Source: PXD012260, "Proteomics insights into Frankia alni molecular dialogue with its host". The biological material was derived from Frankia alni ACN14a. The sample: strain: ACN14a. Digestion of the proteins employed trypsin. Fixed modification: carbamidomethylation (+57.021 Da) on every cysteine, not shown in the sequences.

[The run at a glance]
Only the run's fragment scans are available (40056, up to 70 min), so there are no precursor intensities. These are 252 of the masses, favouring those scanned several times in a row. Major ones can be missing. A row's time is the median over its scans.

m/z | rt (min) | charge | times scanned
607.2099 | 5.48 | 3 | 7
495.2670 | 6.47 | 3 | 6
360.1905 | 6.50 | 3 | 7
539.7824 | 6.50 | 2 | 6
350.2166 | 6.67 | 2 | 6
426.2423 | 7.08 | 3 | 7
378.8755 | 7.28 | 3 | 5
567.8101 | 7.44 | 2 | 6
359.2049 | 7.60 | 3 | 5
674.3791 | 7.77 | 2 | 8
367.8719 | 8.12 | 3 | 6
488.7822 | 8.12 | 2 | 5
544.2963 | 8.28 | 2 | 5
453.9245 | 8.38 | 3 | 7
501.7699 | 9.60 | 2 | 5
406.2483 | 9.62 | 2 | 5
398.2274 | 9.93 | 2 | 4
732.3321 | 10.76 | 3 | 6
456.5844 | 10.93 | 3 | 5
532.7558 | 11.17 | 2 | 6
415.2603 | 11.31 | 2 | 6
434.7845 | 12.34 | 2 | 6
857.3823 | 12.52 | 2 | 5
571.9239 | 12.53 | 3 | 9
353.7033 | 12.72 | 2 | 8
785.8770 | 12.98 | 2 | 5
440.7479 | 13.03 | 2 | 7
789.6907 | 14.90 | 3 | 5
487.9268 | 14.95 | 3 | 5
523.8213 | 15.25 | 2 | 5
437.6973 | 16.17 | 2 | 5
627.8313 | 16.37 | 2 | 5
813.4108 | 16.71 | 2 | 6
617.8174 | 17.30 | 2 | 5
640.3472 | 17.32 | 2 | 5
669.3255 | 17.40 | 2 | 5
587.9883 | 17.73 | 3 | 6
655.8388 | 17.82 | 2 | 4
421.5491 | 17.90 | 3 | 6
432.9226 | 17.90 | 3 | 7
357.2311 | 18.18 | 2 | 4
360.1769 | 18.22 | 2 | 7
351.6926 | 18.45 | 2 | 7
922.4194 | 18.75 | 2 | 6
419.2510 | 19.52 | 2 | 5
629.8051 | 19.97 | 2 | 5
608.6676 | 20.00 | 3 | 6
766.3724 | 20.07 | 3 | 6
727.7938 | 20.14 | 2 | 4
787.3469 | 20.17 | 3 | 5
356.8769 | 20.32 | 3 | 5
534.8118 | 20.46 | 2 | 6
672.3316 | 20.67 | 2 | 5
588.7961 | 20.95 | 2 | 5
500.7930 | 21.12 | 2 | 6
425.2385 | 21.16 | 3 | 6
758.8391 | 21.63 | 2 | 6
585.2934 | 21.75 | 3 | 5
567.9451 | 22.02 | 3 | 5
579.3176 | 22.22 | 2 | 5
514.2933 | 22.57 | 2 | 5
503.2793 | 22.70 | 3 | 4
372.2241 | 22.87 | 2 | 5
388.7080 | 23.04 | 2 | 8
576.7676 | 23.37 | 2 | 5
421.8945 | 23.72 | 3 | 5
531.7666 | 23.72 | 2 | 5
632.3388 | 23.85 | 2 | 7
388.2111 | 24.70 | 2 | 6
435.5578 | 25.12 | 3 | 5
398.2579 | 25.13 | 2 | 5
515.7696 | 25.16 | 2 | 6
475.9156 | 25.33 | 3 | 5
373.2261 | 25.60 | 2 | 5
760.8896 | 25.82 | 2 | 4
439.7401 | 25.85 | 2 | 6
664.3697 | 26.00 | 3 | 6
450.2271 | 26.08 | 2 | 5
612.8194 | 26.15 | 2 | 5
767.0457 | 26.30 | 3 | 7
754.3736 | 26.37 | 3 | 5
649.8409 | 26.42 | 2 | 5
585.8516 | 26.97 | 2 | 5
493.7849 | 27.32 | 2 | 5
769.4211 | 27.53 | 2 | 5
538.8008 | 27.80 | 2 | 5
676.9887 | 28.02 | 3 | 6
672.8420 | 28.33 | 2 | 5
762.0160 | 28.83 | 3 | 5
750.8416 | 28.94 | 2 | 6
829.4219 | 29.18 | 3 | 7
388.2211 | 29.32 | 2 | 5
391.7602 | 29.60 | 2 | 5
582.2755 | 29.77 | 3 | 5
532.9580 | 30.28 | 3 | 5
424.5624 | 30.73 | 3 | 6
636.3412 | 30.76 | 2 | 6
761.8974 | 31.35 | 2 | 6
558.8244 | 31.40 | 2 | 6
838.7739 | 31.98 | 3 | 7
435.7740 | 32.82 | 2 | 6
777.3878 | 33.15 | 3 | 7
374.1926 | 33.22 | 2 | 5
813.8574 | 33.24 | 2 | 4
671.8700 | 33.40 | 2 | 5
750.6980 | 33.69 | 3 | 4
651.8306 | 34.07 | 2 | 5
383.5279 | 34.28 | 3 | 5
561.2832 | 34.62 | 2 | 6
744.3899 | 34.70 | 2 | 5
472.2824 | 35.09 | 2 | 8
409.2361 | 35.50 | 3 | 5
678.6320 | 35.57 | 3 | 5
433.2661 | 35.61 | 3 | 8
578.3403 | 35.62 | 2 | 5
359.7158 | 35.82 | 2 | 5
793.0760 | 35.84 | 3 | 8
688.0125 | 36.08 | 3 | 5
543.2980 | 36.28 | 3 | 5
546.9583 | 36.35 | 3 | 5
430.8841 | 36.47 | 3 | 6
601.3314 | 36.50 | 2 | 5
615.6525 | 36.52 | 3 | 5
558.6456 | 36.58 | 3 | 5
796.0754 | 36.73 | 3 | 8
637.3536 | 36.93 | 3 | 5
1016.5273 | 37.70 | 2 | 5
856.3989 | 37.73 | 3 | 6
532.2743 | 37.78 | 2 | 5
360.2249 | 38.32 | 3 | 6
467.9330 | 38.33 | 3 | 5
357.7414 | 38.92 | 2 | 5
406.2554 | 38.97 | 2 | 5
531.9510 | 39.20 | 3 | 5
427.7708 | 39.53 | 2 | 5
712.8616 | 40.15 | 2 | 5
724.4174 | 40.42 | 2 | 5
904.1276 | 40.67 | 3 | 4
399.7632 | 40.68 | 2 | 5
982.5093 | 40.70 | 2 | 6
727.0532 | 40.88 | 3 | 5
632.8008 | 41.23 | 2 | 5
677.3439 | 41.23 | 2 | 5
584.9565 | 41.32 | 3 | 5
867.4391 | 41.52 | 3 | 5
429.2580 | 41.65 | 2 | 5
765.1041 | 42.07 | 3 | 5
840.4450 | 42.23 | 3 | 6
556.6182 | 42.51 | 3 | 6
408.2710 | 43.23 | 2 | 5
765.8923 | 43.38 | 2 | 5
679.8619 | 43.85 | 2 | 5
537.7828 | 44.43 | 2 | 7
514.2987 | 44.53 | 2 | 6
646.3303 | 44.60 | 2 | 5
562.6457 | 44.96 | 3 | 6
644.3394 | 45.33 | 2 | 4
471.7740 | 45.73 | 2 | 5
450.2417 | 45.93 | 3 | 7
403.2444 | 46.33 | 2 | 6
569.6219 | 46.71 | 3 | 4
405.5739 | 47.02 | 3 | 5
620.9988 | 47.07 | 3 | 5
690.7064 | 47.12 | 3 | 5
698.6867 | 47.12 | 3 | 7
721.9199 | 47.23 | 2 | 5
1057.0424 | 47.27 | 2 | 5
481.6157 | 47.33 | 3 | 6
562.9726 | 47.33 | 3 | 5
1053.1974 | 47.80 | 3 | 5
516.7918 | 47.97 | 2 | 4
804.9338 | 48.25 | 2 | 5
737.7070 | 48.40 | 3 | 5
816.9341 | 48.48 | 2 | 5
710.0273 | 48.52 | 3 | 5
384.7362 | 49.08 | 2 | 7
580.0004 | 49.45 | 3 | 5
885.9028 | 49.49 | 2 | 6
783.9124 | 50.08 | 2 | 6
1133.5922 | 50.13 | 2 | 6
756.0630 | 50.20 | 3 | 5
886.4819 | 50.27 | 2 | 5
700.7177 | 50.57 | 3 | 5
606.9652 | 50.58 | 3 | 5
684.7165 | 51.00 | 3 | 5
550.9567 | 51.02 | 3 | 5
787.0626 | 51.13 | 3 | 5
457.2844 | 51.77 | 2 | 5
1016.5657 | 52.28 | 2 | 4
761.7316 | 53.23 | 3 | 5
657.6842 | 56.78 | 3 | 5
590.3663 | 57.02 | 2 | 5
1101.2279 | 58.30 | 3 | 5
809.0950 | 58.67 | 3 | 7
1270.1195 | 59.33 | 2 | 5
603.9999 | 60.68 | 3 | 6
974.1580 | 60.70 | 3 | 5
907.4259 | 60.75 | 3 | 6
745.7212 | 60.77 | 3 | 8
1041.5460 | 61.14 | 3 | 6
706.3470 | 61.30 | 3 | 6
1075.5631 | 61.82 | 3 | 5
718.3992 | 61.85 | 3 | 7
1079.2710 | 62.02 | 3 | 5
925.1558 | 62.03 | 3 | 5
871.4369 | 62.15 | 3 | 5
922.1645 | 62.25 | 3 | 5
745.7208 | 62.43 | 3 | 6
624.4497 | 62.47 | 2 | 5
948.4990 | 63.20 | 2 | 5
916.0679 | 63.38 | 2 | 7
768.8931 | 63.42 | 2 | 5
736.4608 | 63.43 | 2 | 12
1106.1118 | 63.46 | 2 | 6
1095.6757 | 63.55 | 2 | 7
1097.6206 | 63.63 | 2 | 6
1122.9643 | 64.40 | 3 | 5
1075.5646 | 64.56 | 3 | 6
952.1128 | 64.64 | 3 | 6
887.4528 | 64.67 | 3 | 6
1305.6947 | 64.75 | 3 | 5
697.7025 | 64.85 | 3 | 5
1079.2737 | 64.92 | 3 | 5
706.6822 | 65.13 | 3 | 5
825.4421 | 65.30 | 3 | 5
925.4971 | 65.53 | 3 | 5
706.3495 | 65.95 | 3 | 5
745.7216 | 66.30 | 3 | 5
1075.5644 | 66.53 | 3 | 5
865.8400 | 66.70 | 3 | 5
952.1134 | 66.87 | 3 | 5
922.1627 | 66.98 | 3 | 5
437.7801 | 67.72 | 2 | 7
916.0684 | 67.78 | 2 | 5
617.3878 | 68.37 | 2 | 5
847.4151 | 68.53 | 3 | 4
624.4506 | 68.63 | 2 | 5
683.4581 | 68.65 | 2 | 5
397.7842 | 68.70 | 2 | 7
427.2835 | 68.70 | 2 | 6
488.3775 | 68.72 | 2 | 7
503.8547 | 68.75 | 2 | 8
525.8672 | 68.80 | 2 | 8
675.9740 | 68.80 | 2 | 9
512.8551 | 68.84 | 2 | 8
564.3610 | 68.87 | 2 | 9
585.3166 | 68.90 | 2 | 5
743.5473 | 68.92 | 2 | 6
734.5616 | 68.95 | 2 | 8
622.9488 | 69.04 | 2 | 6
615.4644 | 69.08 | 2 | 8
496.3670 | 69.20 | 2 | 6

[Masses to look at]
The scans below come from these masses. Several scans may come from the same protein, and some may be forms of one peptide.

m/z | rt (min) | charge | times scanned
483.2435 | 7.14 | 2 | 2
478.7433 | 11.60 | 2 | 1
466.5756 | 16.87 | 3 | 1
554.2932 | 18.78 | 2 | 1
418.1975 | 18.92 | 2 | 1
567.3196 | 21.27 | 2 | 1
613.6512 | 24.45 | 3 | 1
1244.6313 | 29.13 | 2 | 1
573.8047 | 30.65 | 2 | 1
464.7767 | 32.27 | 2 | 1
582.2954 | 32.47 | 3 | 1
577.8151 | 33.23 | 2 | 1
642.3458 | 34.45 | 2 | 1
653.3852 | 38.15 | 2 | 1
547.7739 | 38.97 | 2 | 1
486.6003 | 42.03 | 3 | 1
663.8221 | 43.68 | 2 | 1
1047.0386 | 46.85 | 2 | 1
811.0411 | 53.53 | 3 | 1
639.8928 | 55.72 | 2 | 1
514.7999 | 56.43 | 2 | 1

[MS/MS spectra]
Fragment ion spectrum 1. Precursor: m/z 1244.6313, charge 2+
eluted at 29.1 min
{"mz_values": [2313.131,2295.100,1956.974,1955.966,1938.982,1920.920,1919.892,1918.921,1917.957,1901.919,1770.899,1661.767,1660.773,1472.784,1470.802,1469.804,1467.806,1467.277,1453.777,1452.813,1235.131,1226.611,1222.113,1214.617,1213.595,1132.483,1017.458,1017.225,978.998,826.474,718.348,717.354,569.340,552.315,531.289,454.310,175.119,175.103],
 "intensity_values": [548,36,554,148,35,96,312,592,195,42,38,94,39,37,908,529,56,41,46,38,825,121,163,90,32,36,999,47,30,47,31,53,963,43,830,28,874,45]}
Ions assigned: nothing assigned
Sequences that fit: none found

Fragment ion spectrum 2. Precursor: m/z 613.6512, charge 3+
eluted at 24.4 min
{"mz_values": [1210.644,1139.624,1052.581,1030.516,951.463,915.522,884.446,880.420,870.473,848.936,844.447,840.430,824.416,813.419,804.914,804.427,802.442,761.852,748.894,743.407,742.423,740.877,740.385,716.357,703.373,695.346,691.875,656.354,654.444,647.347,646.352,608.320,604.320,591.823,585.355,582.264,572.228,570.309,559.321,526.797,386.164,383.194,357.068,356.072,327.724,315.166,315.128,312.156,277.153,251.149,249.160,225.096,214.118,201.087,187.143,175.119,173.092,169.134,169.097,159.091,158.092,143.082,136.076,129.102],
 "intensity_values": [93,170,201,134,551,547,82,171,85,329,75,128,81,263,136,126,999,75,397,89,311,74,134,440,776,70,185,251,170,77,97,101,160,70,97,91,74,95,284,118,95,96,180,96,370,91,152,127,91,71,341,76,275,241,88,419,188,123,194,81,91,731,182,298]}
Ions assigned:
mz,ion
175.119,y1
559.321,y5
646.352,y6
703.373,y7
802.442,y8
915.522,y9
1052.581,y10
526.797,y10^2
1139.624,y11
570.309,y11^2
1210.644,y12
656.354,y13^2
691.875,y14^2
748.894,y15^2
813.419,y16^2
848.936,y17^2
884.446,y18^2
143.082,b2
214.118,b3
158.092,y1-NH3
315.166,y6-NH3^2
647.347,y13-H2O^2
740.385,y15-NH3^2
804.914,y16-NH3^2
840.430,y17-NH3^2
173.092,AT internal
201.087,AE internal
225.096,SH internal
251.149,HI internal
315.128,AEN internal
386.164,AAEN internal
Sequences that fit:
  AAAENATASHIVGSPSTVR (99%)
Protein: Monooxygenase with luciferase-like ATPase activity (FRAAL0739, Q0RSP8)

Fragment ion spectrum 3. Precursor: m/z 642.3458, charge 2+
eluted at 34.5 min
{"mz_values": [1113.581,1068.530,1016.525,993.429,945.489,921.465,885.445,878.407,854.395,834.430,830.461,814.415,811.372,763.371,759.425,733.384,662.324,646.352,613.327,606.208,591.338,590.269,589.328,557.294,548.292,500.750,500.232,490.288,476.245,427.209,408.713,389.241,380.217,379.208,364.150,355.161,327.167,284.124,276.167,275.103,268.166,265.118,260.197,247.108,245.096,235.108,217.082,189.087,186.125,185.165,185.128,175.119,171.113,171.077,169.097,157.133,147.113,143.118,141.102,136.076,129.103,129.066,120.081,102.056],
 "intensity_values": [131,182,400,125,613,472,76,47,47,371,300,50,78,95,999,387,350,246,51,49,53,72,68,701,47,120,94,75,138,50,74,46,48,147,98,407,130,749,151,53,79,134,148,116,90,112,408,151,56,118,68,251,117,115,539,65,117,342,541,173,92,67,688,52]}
Ions assigned:
mz,ion
147.113,y1
260.197,y2
389.241,y3
490.288,y4
591.338,y5
759.425,y7
380.217,y7^2
830.461,y8
945.489,y9
1016.525,y10
1113.581,y11
557.294,y11^2
171.113,b2
268.166,b3
129.103,y1-H2O
548.292,y11-H2O^2
143.118,a2
284.124,PAD internal
355.161,PADA internal
500.232,PATTE internal
102.056,imm. E
Sequences that fit:
  GLPADAPATTELK (99%)
Protein: Lysine--tRNA ligase (lysS, Q0RPT6)
Likely co-fragmented peptide: TDFSTSGLAETR/2 at m/z 642.81, with y1 175.119, b2 217.082, y2 276.167, b3 364.150, y4 476.245, y5 589.328, y6 646.352, y7 733.384, y8 834.430, y9 921.465, y10 1068.530

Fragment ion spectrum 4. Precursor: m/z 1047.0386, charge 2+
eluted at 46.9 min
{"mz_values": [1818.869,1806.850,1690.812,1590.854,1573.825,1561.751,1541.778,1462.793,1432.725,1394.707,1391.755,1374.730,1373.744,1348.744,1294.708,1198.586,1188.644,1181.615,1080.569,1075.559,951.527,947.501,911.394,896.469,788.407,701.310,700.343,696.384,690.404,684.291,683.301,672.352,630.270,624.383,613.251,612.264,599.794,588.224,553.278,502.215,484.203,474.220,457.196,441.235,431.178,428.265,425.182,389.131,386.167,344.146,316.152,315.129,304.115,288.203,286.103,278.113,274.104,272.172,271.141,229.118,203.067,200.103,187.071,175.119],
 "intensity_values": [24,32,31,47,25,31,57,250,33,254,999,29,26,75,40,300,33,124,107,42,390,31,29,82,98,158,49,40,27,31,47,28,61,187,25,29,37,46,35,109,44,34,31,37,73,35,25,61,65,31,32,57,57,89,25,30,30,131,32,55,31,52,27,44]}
Ions assigned: nothing assigned
Sequences that fit: not identified
Several fragments fit a peptide of similar m/z: SDIDAQAPLTEPTEPVGVPR/2 at m/z 1046.53, with y1 175.119, b2 203.067, y2 272.172, b3 316.152, b4 431.178, b5 502.215, y6 624.383, b6 630.270, b7 701.310, y9 951.527, y10 1080.569, y11 1181.615, y12 1294.708, y13 1391.755, y14 1462.793, y15 1590.854

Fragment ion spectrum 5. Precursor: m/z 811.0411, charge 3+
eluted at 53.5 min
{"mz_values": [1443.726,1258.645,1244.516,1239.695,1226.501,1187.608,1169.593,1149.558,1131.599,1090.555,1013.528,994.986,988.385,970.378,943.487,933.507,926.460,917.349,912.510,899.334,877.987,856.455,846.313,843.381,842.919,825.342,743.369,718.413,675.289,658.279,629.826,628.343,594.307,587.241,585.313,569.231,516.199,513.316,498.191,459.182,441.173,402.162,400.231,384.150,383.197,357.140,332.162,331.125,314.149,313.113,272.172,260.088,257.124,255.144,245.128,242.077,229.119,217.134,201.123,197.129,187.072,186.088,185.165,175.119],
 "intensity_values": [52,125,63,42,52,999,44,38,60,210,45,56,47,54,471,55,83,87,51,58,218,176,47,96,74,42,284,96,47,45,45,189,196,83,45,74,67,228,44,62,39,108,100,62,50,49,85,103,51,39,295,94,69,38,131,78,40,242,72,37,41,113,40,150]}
Ions assigned:
mz,ion
175.119,y1
272.172,y2
400.231,y3
513.316,y4
628.343,y5
743.369,y6
856.455,y7
943.487,y8
1090.555,y9
1187.608,y10
594.307,y10^2
1258.645,y11
629.826,y11^2
1443.726,y13
260.088,b3
331.125,b4
402.162,b5
459.182,b6
1244.516,b16
255.144,y2-NH3
926.460,y8-NH3
1169.593,y10-H2O
242.077,b3-H2O
313.113,b4-H2O
384.150,b5-H2O
441.173,b6-H2O
498.191,b7-H2O
970.378,b13-H2O
1226.501,b16-H2O
186.088,GQ internal
187.072,DA internal
201.123,SL internal
217.134,PF-CO internal
229.119,LD internal
245.128,PF internal
257.124,AGQ internal
314.149,PFS-H2O internal
332.162,PFS internal
Sequences that fit:
  GSDAAGGSGADAAGQAPFSLDDLQPR (99%)
Protein: Lysine--tRNA ligase (lysS, Q0RPT6)

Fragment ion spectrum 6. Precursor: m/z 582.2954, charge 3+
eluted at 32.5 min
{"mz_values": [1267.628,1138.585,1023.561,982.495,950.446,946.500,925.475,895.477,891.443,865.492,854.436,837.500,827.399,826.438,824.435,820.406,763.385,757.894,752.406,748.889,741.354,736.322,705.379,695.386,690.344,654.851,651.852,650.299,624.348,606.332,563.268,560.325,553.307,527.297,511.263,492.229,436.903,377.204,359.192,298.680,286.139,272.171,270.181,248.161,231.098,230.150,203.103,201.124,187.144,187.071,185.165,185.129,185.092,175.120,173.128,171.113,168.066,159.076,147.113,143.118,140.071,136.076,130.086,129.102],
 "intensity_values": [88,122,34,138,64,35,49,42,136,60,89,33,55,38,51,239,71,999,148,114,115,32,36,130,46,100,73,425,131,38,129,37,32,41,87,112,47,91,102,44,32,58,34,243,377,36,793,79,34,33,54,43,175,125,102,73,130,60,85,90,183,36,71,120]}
Ions assigned:
mz,ion
147.113,y1
248.161,y2
377.204,y3
492.229,y4
563.268,y5
650.299,y6
763.385,y7
820.406,y8
891.443,y9
651.852,y13^2
757.894,y15^2
231.098,b2
741.354,b7
854.436,b8
925.475,b9
982.495,b10
129.102,y1-H2O
130.086,y1-NH3
230.150,y2-H2O
359.192,y3-H2O
748.889,y15-H2O^2
203.103,a2
826.438,a8
143.118,GL-CO internal
159.076,SA internal
171.113,GL internal
173.128,LS-CO internal
185.129,AL internal
187.071,AD internal
201.124,LS internal
511.263,PDRAA internal
624.348,PDRAAL internal
Sequences that fit:
  TEPDRAALAGLSADETK (99%)
Protein: Lysine--tRNA ligase (lysS, Q0RPT6)

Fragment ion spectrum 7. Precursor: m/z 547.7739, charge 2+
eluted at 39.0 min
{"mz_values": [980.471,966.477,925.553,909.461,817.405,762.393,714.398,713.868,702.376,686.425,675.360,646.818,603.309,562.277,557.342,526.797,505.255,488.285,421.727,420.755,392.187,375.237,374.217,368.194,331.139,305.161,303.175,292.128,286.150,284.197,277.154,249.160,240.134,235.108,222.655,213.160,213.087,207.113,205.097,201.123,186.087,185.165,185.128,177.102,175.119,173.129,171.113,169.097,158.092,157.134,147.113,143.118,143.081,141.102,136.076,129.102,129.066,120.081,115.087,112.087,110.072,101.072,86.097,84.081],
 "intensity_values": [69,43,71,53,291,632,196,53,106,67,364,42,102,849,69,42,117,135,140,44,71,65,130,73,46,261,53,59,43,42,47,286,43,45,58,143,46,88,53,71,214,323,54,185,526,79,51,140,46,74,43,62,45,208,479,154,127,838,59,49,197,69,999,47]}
Ions assigned:
mz,ion
175.119,y1
303.175,y2
374.217,y3
505.255,y4
562.277,y5
675.360,y6
762.393,y7
909.461,y8
966.477,y9
129.066,b2
186.087,b3
286.150,y2-NH3
101.072,a2
158.092,a3
143.118,LG-CO internal
171.113,LG internal
173.129,SL-CO internal
177.102,GF-CO internal
201.123,SL internal
205.097,GF internal
207.113,FS-CO internal
235.108,FS internal
292.128,GFS internal
86.097,imm. L/I
112.087,imm. R-NH3
120.081,imm. F
Sequences that fit:
  AGGFSLGMAQR (99%)
Protein: ABC transporter ATP-binding subunit (FRAAL6619, Q0RBE4)

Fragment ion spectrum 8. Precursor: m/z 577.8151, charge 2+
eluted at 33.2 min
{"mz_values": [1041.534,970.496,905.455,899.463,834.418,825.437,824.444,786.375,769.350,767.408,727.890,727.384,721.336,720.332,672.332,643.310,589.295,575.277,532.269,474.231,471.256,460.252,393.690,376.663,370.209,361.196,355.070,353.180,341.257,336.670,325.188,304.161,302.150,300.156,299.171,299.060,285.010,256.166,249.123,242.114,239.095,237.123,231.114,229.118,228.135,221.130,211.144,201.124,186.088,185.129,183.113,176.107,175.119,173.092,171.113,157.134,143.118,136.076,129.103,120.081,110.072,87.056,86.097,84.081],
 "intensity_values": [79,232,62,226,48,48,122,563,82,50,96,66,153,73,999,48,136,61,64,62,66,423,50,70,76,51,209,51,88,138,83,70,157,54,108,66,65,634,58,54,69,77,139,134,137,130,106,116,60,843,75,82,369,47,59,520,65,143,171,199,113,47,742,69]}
Ions assigned:
mz,ion
175.119,y1
304.161,y2
460.252,y4
575.277,y5
672.332,y6
336.670,y6^2
786.375,y7
393.690,y7^2
899.463,y8
970.496,y9
1041.534,y10
185.129,b2
256.166,b3
769.350,y7-NH3
157.134,a2
201.124,VE-CO internal
228.135,LN internal
229.118,VE internal
299.171,ALN internal
325.188,LNP internal
370.209,AALN internal
86.097,imm. L/I
87.056,imm. N
Sequences that fit:
  LAALNPDGVER (90%)
Protein: Transcriptional regulator (GntR-family) (FRAAL4876, Q0RG72)

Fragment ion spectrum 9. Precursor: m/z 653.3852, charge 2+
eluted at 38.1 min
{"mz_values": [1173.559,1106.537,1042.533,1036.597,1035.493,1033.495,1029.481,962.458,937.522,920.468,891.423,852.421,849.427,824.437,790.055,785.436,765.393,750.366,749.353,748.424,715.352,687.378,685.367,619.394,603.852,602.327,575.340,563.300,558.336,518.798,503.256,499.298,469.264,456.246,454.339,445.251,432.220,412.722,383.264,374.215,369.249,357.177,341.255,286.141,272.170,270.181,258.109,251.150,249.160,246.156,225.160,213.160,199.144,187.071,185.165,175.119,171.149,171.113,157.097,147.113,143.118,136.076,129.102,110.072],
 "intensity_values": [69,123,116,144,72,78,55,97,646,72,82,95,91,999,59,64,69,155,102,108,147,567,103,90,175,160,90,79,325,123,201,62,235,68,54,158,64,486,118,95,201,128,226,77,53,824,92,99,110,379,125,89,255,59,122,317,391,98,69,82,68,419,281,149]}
Ions assigned:
mz,ion
175.119,y1
374.215,y3
445.251,y4
558.336,y5
687.378,y6
824.437,y7
412.722,y7^2
937.522,y8
469.264,y8^2
1036.597,y9
518.798,y9^2
575.340,y10^2
603.852,y11^2
157.097,b2
270.181,b3
369.249,b4
619.394,b6
129.102,a2
341.255,a4
143.118,GL-CO internal
171.113,GL internal
185.165,LV-CO internal
213.160,LV internal
251.150,LH internal
383.264,GLVL internal
110.072,imm. H
Sequences that fit:
  VGLVLHELAAQR (99%)
Protein: ABC transporter ATP-binding subunit (FRAAL6619, Q0RBE4)

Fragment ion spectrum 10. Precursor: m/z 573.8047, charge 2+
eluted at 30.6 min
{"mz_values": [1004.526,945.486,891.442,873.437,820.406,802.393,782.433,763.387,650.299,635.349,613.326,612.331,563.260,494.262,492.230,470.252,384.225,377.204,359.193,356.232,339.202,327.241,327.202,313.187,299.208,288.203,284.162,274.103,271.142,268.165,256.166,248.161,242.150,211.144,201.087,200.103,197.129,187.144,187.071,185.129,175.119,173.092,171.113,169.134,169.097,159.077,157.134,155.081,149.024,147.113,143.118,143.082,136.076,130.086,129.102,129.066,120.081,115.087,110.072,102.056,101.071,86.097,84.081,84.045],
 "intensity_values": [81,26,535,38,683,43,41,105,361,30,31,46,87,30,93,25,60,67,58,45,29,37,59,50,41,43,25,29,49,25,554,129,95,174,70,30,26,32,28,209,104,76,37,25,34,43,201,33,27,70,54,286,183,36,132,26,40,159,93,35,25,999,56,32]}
Against scan 6, the neutral mass is about 598.27 Da lighter. The peaks in common include that scan's y1, y2, y3, y4, y6, y7, y8 and y9. Moved by the same mass: that scan's b7 to 143.082 (b2 here), b8 to 256.166 (b3 here), b9 to 327.202 (b4 here), b10 to 384.225 (b5 here).
Ions assigned:
mz,ion
147.113,y1
248.161,y2
377.204,y3
492.230,y4
650.299,y6
763.387,y7
820.406,y8
891.442,y9
1004.526,y10
143.082,b2
256.166,b3
327.202,b4
384.225,b5
129.102,y1-H2O
130.086,y1-NH3
359.193,y3-H2O
802.393,y8-H2O
873.437,y9-H2O
115.087,a2
299.208,a4
356.232,a5
101.071,AG-CO internal
129.066,AG internal
143.118,GL-CO internal
157.134,AL-CO internal
159.077,SA internal
171.113,GL internal
185.129,AL internal
187.071,AD internal
242.150,LAG internal
274.103,SAD internal
313.187,ALAG internal
84.045,imm. E-H2O
84.081,imm. K-NH3
86.097,imm. L/I
102.056,imm. E
Sequences that fit:
  AALAGLSADETK (99%)
Protein: Lysine--tRNA ligase (lysS, Q0RPT6)

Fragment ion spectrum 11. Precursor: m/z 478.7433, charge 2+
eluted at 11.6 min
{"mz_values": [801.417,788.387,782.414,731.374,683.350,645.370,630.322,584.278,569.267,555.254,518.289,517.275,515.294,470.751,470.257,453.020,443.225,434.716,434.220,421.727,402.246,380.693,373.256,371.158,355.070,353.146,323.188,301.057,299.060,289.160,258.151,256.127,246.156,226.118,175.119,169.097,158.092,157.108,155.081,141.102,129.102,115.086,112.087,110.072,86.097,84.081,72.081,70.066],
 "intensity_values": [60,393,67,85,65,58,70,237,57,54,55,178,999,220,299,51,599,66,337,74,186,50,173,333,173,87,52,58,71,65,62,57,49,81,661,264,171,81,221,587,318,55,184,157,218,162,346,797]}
Ions assigned:
mz,ion
175.119,y1
246.156,y2
515.294,y5
258.151,y5^2
630.322,y6
731.374,y7
788.387,y8
443.225,y9^2
169.097,b2
226.118,b3
157.108,y1-H2O
158.092,y1-NH3
434.220,y9-H2O^2
434.716,y9-NH3^2
141.102,a2
155.081,PG internal
256.127,PGT internal
371.158,PGTD internal
70.066,imm. P
112.087,imm. R-NH3
Sequences that fit:
  APGTDPATAR (99%)
Protein: Monooxygenase with luciferase-like ATPase activity (FRAAL0739, Q0RSP8)

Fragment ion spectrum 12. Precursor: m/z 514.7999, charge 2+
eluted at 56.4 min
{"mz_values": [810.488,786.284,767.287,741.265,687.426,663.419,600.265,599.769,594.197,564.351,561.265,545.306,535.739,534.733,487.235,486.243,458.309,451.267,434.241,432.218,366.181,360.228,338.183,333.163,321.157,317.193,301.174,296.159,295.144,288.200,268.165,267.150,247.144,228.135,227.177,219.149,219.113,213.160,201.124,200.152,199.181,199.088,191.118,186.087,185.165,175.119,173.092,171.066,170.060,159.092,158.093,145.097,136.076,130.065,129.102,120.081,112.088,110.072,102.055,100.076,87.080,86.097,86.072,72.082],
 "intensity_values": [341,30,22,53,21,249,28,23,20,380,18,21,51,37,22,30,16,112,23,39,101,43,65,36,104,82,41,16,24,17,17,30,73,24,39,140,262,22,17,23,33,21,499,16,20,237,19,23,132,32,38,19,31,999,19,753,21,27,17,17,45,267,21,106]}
Ions assigned:
mz,ion
175.119,y1
338.183,y2
451.267,y3
564.351,y4
663.419,y5
810.488,y6
219.113,b2
366.181,b3
158.093,y1-NH3
321.157,y2-NH3
434.241,y3-NH3
191.118,a2
185.165,VL-CO internal
199.181,LI-CO internal
213.160,VL internal
219.149,FV-CO internal
227.177,LI internal
247.144,FV internal
267.150,FF-CO internal
295.144,FF internal
360.228,FVL internal
72.082,imm. V
86.097,imm. L/I
112.088,imm. R-NH3
120.081,imm. F
136.076,imm. Y
Sequences that fit:
  AFFVLIYR (99%)
Protein: Lysine--tRNA ligase (lysS, Q0RPT6)

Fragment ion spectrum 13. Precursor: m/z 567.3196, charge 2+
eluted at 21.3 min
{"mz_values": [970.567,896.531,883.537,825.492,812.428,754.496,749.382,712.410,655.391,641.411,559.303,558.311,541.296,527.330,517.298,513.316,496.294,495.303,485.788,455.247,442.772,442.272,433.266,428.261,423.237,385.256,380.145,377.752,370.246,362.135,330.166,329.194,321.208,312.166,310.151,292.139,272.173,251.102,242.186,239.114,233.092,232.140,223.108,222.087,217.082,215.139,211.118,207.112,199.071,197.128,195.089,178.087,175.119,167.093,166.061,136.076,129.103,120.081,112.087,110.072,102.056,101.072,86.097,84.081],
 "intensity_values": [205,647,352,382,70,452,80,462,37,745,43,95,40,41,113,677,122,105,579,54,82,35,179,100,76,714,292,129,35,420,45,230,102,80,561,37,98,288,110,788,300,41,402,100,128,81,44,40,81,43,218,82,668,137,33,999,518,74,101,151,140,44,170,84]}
Ions assigned:
mz,ion
175.119,y1
385.256,y3
513.316,y4
641.411,y5
321.208,y5^2
754.496,y6
377.752,y6^2
883.537,y7
442.272,y7^2
970.567,y8
485.788,y8^2
251.102,b2
380.145,b3
749.382,b6
495.303,y4-H2O
433.266,y7-H2O^2
233.092,b2-H2O
362.135,b3-H2O
223.108,a2
558.311,precursor-H2O^2
199.071,SE-H2O internal
217.082,SE internal
242.186,LK internal
330.166,SEL internal
370.246,LKQ internal
84.081,imm. K-NH3
86.097,imm. L/I
101.072,imm. Q
102.056,imm. E
112.087,imm. R-NH3
136.076,imm. Y
Sequences that fit:
  YSELKQPLR (99%)
Protein: ABC transporter ATP-binding subunit (FRAAL6619, Q0RBE4)
Likely co-fragmented peptide: THAIGQVVPGR/2 at m/z 567.82, with y2 232.140, b2 239.114, b3 310.151, y3 329.194, b4 423.237, y4 428.261, y5 527.330, y6 655.391, y7 712.410, y8 825.492, y9 896.531

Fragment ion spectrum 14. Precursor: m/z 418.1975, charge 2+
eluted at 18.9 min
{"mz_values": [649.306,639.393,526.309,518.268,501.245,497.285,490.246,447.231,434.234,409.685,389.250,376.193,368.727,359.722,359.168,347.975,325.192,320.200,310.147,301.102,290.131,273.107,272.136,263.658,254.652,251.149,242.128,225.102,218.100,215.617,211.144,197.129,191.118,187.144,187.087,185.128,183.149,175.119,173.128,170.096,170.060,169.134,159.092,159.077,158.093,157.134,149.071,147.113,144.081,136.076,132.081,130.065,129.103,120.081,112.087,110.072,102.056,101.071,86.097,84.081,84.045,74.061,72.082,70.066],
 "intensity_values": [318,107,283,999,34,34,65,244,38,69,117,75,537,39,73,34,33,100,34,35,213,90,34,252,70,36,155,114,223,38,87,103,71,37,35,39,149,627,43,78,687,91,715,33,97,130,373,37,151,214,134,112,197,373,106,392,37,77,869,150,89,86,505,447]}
Ions assigned:
mz,ion
175.119,y1
376.193,y3
447.231,y4
518.268,y5
649.306,y6
158.093,y1-NH3
272.136,y2-NH3
359.168,y3-NH3
501.245,y5-NH3
290.131,a2
409.685,precursor-NH3^2
112.087,imm. R-NH3
159.092,imm. W
Sequences that fit:
  WMAASNR (99%)
Protein: ABC transporter ATP-binding subunit (FRAAL6619, Q0RBE4)

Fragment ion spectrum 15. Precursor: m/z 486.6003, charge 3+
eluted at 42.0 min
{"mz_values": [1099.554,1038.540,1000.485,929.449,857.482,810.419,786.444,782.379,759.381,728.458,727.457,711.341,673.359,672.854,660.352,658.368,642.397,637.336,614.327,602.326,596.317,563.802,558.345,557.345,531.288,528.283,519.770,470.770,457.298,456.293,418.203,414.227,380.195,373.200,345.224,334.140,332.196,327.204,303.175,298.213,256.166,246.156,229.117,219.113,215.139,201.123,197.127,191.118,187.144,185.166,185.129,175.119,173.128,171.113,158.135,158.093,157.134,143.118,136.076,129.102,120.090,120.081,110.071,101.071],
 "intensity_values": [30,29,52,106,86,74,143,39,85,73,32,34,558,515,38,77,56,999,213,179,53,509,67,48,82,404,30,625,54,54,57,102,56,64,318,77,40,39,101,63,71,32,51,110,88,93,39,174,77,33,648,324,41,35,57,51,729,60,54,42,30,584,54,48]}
Ions assigned:
mz,ion
175.119,y1
246.156,y2
345.224,y3
614.327,y6
414.227,y8^2
470.770,y9^2
528.283,y10^2
563.802,y11^2
637.336,y12^2
672.854,y13^2
185.129,b2
332.196,b3
158.093,y1-NH3
596.317,y6-H2O
810.419,y8-NH3
1038.540,y10-NH3
519.770,y10-NH3^2
157.134,a2
143.118,LG-CO internal
171.113,LG internal
191.118,AF-CO internal
201.123,DL-CO internal
219.113,AF internal
229.117,DL internal
334.140,FAD internal
120.081,imm. F
158.135,a2 13C
Sequences that fit:
  LAFADLGRPGDVAR (99%)
Protein: PadR family transcriptional regulator (FRAAL6216, Q0RCI5)
Likely co-fragmented peptide: IALAALDAGR/2 at m/z 485.79, with b3 298.213, y3 303.175, y4 418.203, y5 531.288, y6 602.326, y7 673.359, y8 786.444, y9 857.482

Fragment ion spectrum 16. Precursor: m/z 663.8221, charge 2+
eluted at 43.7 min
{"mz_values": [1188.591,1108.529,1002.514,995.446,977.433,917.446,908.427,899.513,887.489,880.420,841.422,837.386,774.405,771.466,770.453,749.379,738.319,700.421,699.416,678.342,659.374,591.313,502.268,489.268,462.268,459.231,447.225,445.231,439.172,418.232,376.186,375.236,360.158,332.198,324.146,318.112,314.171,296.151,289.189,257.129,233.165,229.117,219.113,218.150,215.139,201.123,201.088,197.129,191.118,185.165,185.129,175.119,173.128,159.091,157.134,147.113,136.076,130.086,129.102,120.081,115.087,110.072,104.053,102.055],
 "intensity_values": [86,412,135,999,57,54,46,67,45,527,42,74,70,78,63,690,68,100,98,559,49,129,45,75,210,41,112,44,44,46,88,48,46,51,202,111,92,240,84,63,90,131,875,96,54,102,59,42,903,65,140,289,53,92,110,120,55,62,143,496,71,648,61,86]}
Ions assigned:
mz,ion
175.119,y1
375.236,y3
462.268,y4
591.313,y5
678.342,y6
749.379,y7
880.420,y8
995.446,y9
1108.529,y10
219.113,b2
332.198,b3
447.225,b4
977.433,y9-H2O
191.118,a2
173.128,TV-CO internal
201.123,TV internal
229.117,ID internal
318.112,DMA internal
360.158,IDM internal
376.186,FID internal
102.055,imm. E
104.053,imm. M
120.081,imm. F
Sequences that fit:
  AFIDMASESTVR (99%)
Protein: ABC transporter ATP-binding subunit (FRAAL6619, Q0RBE4)

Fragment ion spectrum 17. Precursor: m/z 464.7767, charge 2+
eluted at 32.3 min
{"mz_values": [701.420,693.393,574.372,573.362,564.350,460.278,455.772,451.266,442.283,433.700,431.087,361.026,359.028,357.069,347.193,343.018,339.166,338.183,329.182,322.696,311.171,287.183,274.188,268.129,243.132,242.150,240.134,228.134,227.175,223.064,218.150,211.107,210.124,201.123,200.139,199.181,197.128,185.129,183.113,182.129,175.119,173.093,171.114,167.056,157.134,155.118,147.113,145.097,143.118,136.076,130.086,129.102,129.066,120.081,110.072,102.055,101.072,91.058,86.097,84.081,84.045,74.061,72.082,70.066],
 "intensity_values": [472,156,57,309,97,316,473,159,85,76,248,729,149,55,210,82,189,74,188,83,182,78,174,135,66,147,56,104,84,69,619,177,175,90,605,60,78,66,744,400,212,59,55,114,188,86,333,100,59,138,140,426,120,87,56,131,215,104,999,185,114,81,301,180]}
Ions assigned:
mz,ion
147.113,y1
218.150,y2
347.193,y3
460.278,y4
573.362,y5
287.183,y5^2
701.420,y7
228.134,b2
129.102,y1-H2O
130.086,y1-NH3
201.123,y2-NH3
329.182,y3-H2O
210.124,b2-H2O
211.107,b2-NH3
268.129,b3-NH3
338.183,b4-H2O
339.166,b4-NH3
451.266,b5-H2O
564.350,b6-H2O
693.393,b7-H2O
101.072,a1
200.139,a2
455.772,precursor-H2O^2
129.066,GA internal
157.134,AL-CO internal
185.129,AL internal
199.181,LL-CO internal
227.175,LL internal
242.150,GAL internal
243.132,LE internal
72.082,imm. V
84.045,imm. E-H2O
84.081,imm. K-NH3
86.097,imm. L/I
102.055,imm. E
Sequences that fit:
  QVGALLEAK (99%)
Protein: ABC transporter ATP-binding subunit (FRAAL6619, Q0RBE4)

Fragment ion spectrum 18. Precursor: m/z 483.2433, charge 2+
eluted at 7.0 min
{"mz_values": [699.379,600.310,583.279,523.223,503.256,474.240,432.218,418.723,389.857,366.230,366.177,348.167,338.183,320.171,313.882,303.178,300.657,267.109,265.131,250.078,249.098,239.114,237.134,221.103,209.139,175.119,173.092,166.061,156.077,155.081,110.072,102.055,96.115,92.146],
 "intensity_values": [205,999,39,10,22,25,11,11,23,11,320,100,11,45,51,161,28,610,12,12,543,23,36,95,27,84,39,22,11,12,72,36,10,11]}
Ions assigned:
mz,ion
175.119,y1
303.178,y2
432.218,y3
503.256,y4
600.310,y5
300.657,y5^2
699.379,y6
418.723,y7^2
267.109,b2
366.177,b3
583.279,y5-NH3
249.098,b2-H2O
348.167,b3-H2O
102.055,a1
239.114,a2
338.183,a3
474.240,precursor-H2O^2
209.139,HV-CO internal
237.134,HV internal
110.072,imm. H
Sequences that fit:
  EHVPAEQR (99%)
Protein: Lysine--tRNA ligase (lysS, Q0RPT6)

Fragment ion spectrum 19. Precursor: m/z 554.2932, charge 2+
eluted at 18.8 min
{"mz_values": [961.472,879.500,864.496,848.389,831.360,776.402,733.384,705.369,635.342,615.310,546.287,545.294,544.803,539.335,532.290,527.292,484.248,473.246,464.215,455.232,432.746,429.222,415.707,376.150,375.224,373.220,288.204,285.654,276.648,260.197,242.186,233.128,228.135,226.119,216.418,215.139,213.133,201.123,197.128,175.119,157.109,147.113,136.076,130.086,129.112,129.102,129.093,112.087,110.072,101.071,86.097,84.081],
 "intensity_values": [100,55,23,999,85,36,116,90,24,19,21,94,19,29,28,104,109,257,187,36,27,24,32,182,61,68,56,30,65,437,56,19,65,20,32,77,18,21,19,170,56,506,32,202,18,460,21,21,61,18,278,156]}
Ions assigned:
mz,ion
147.113,y1
260.197,y2
375.224,y3
635.342,y5
473.246,b5
285.654,b6^2
848.389,b8
961.472,b9
129.102,y1-H2O
130.086,y1-NH3
242.186,y2-H2O
455.232,b5-H2O
276.648,b6-H2O^2
831.360,b8-NH3
129.112,a1
376.150,PYD internal
84.081,imm. K-NH3
86.097,imm. L/I
112.087,imm. R-NH3
136.076,imm. Y
Sequences that fit:
  RGSATPYDLK (99%)
Protein: PadR family transcriptional regulator (FRAAL6216, Q0RCI5)

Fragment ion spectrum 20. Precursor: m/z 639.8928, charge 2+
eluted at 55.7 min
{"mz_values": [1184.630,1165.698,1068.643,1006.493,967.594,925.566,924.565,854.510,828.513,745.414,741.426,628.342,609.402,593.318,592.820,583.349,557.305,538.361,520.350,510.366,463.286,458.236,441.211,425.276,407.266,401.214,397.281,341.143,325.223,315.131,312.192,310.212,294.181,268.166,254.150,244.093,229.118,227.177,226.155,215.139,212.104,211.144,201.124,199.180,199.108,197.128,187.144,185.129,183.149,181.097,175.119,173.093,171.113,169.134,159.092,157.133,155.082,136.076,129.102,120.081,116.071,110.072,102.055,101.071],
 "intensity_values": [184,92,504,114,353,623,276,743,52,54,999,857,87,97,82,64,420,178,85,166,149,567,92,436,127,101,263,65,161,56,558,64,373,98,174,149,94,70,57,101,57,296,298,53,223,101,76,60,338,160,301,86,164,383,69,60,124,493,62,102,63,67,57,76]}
Ions assigned:
mz,ion
175.119,y1
401.214,y3
458.236,y4
557.305,y5
628.342,y6
741.426,y7
854.510,y8
967.594,y9
1068.643,y10
1165.698,y11
583.349,y11^2
211.144,b2
312.192,b3
425.276,b4
538.361,b5
441.211,y4-NH3
294.181,b3-H2O
407.266,b4-H2O
520.350,b5-H2O
183.149,a2
397.281,a4
510.366,a5
155.082,GP internal
157.133,LA-CO internal
171.113,AV internal
181.097,PT-H2O internal
185.129,LA internal
187.144,TL-CO internal
197.128,TL-H2O internal
199.108,PT internal
199.180,LL-CO internal
215.139,TL internal
227.177,LL internal
254.150,VGP internal
609.402,PTLLLA internal
102.055,imm. E
Sequences that fit:
  LPTLLLAVGPER (99%)
Protein: Lysine--tRNA ligase (lysS, Q0RPT6)

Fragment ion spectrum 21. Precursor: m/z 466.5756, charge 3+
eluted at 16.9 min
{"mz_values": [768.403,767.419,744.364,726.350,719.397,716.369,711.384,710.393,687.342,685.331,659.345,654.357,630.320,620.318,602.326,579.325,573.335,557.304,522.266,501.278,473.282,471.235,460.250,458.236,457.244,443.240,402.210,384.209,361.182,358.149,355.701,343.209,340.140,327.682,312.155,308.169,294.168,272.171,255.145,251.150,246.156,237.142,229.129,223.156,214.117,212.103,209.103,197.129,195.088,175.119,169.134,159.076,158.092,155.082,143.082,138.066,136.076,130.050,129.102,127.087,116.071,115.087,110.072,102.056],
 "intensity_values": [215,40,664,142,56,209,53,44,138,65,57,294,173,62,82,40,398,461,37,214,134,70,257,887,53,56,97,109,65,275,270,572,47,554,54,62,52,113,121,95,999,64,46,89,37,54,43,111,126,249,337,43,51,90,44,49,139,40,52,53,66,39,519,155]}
Ions assigned:
mz,ion
175.119,y1
272.171,y2
343.209,y3
458.236,y4
557.304,y5
654.357,y6
327.682,y6^2
711.384,y7
768.403,y8
402.210,b4
501.278,b5
630.320,b6
687.342,b7
744.364,b8
158.092,y1-NH3
255.145,y2-NH3
726.350,b8-H2O
473.282,a5
602.326,a6
659.345,a7
716.369,a8
127.087,GP-CO internal
155.082,GP internal
159.076,GT internal
169.134,PV-CO internal
197.129,PV internal
212.103,GGP internal
312.155,PVD internal
102.056,imm. E
Sequences that fit:
  SRGTVEGGPVDAPR (99%)
Protein: Lysine--tRNA ligase (lysS, Q0RPT6)
Likely co-fragmented peptide: YGHLVDAR/2 at m/z 465.74, with y2 246.156, b3 358.149, y3 361.182, y4 460.250, b4 471.235, y5 573.335, b6 685.331, y6 710.393, y7 767.419

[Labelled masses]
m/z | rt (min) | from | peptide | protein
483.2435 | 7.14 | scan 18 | EHVPAEQR | lysS
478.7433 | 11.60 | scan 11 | APGTDPATAR | Monooxygenase with luciferase-like ATPase activity (Q0RSP8)
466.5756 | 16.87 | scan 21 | SRGTVEGGPVDAPR | lysS
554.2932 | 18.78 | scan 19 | RGSATPYDLK | PadR family transcriptional regulator (Q0RCI5)
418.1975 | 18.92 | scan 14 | WMAASNR | ABC transporter ATP-binding subunit (Q0RBE4)
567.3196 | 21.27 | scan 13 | YSELKQPLR | ABC transporter ATP-binding subunit (Q0RBE4)
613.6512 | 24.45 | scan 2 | AAAENATASHIVGSPSTVR | Monooxygenase with luciferase-like ATPase activity (Q0RSP8)
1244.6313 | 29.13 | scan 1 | unassigned | -
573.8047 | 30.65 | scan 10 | AALAGLSADETK | lysS
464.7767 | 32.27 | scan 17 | QVGALLEAK | ABC transporter ATP-binding subunit (Q0RBE4)
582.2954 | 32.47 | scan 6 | TEPDRAALAGLSADETK | lysS
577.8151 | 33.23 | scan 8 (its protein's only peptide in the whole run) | LAALNPDGVER | Transcriptional regulator (GntR-family) (Q0RG72) (rests on one peptide)
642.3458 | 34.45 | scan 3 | GLPADAPATTELK | lysS
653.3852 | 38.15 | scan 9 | VGLVLHELAAQR | ABC transporter ATP-binding subunit (Q0RBE4)
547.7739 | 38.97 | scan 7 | AGGFSLGMAQR | ABC transporter ATP-binding subunit (Q0RBE4)
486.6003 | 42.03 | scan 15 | LAFADLGRPGDVAR | PadR family transcriptional regulator (Q0RCI5)
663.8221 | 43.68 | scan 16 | AFIDMASESTVR | ABC transporter ATP-binding subunit (Q0RBE4)
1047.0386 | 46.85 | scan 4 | unassigned | -
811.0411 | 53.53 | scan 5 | GSDAAGGSGADAAGQAPFSLDDLQPR | lysS
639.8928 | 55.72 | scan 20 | LPTLLLAVGPER | lysS
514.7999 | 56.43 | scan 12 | AFFVLIYR | lysS

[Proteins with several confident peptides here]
- Scans 2 and 11: 2 peptides of Monooxygenase with luciferase-like ATPase activity (FRAAL0739, Q0RSP8). These scans cover residues 141-150 and 307-325 of its 392 residues.
- Scans 3, 5, 6, 10, 12, 18, 20 and 21: 8 peptides of Lysine--tRNA ligase (lysS, Q0RPT6). These scans cover residues 431-444, 475-500, 510-517, 522-538, 569-581, 586-593 and 604-615 of its 625 residues.
- Scans 7, 9, 13, 14, 16 and 17: 6 peptides of ABC transporter ATP-binding subunit (FRAAL6619, Q0RBE4). These scans cover residues 65-82, 96-102, 125-135, 213-224 and 274-285 of its 346 residues.
- Scans 15 and 19: 2 peptides of PadR family transcriptional regulator (FRAAL6216, Q0RCI5). These scans cover residues 20-29 and 106-119 of its 235 residues.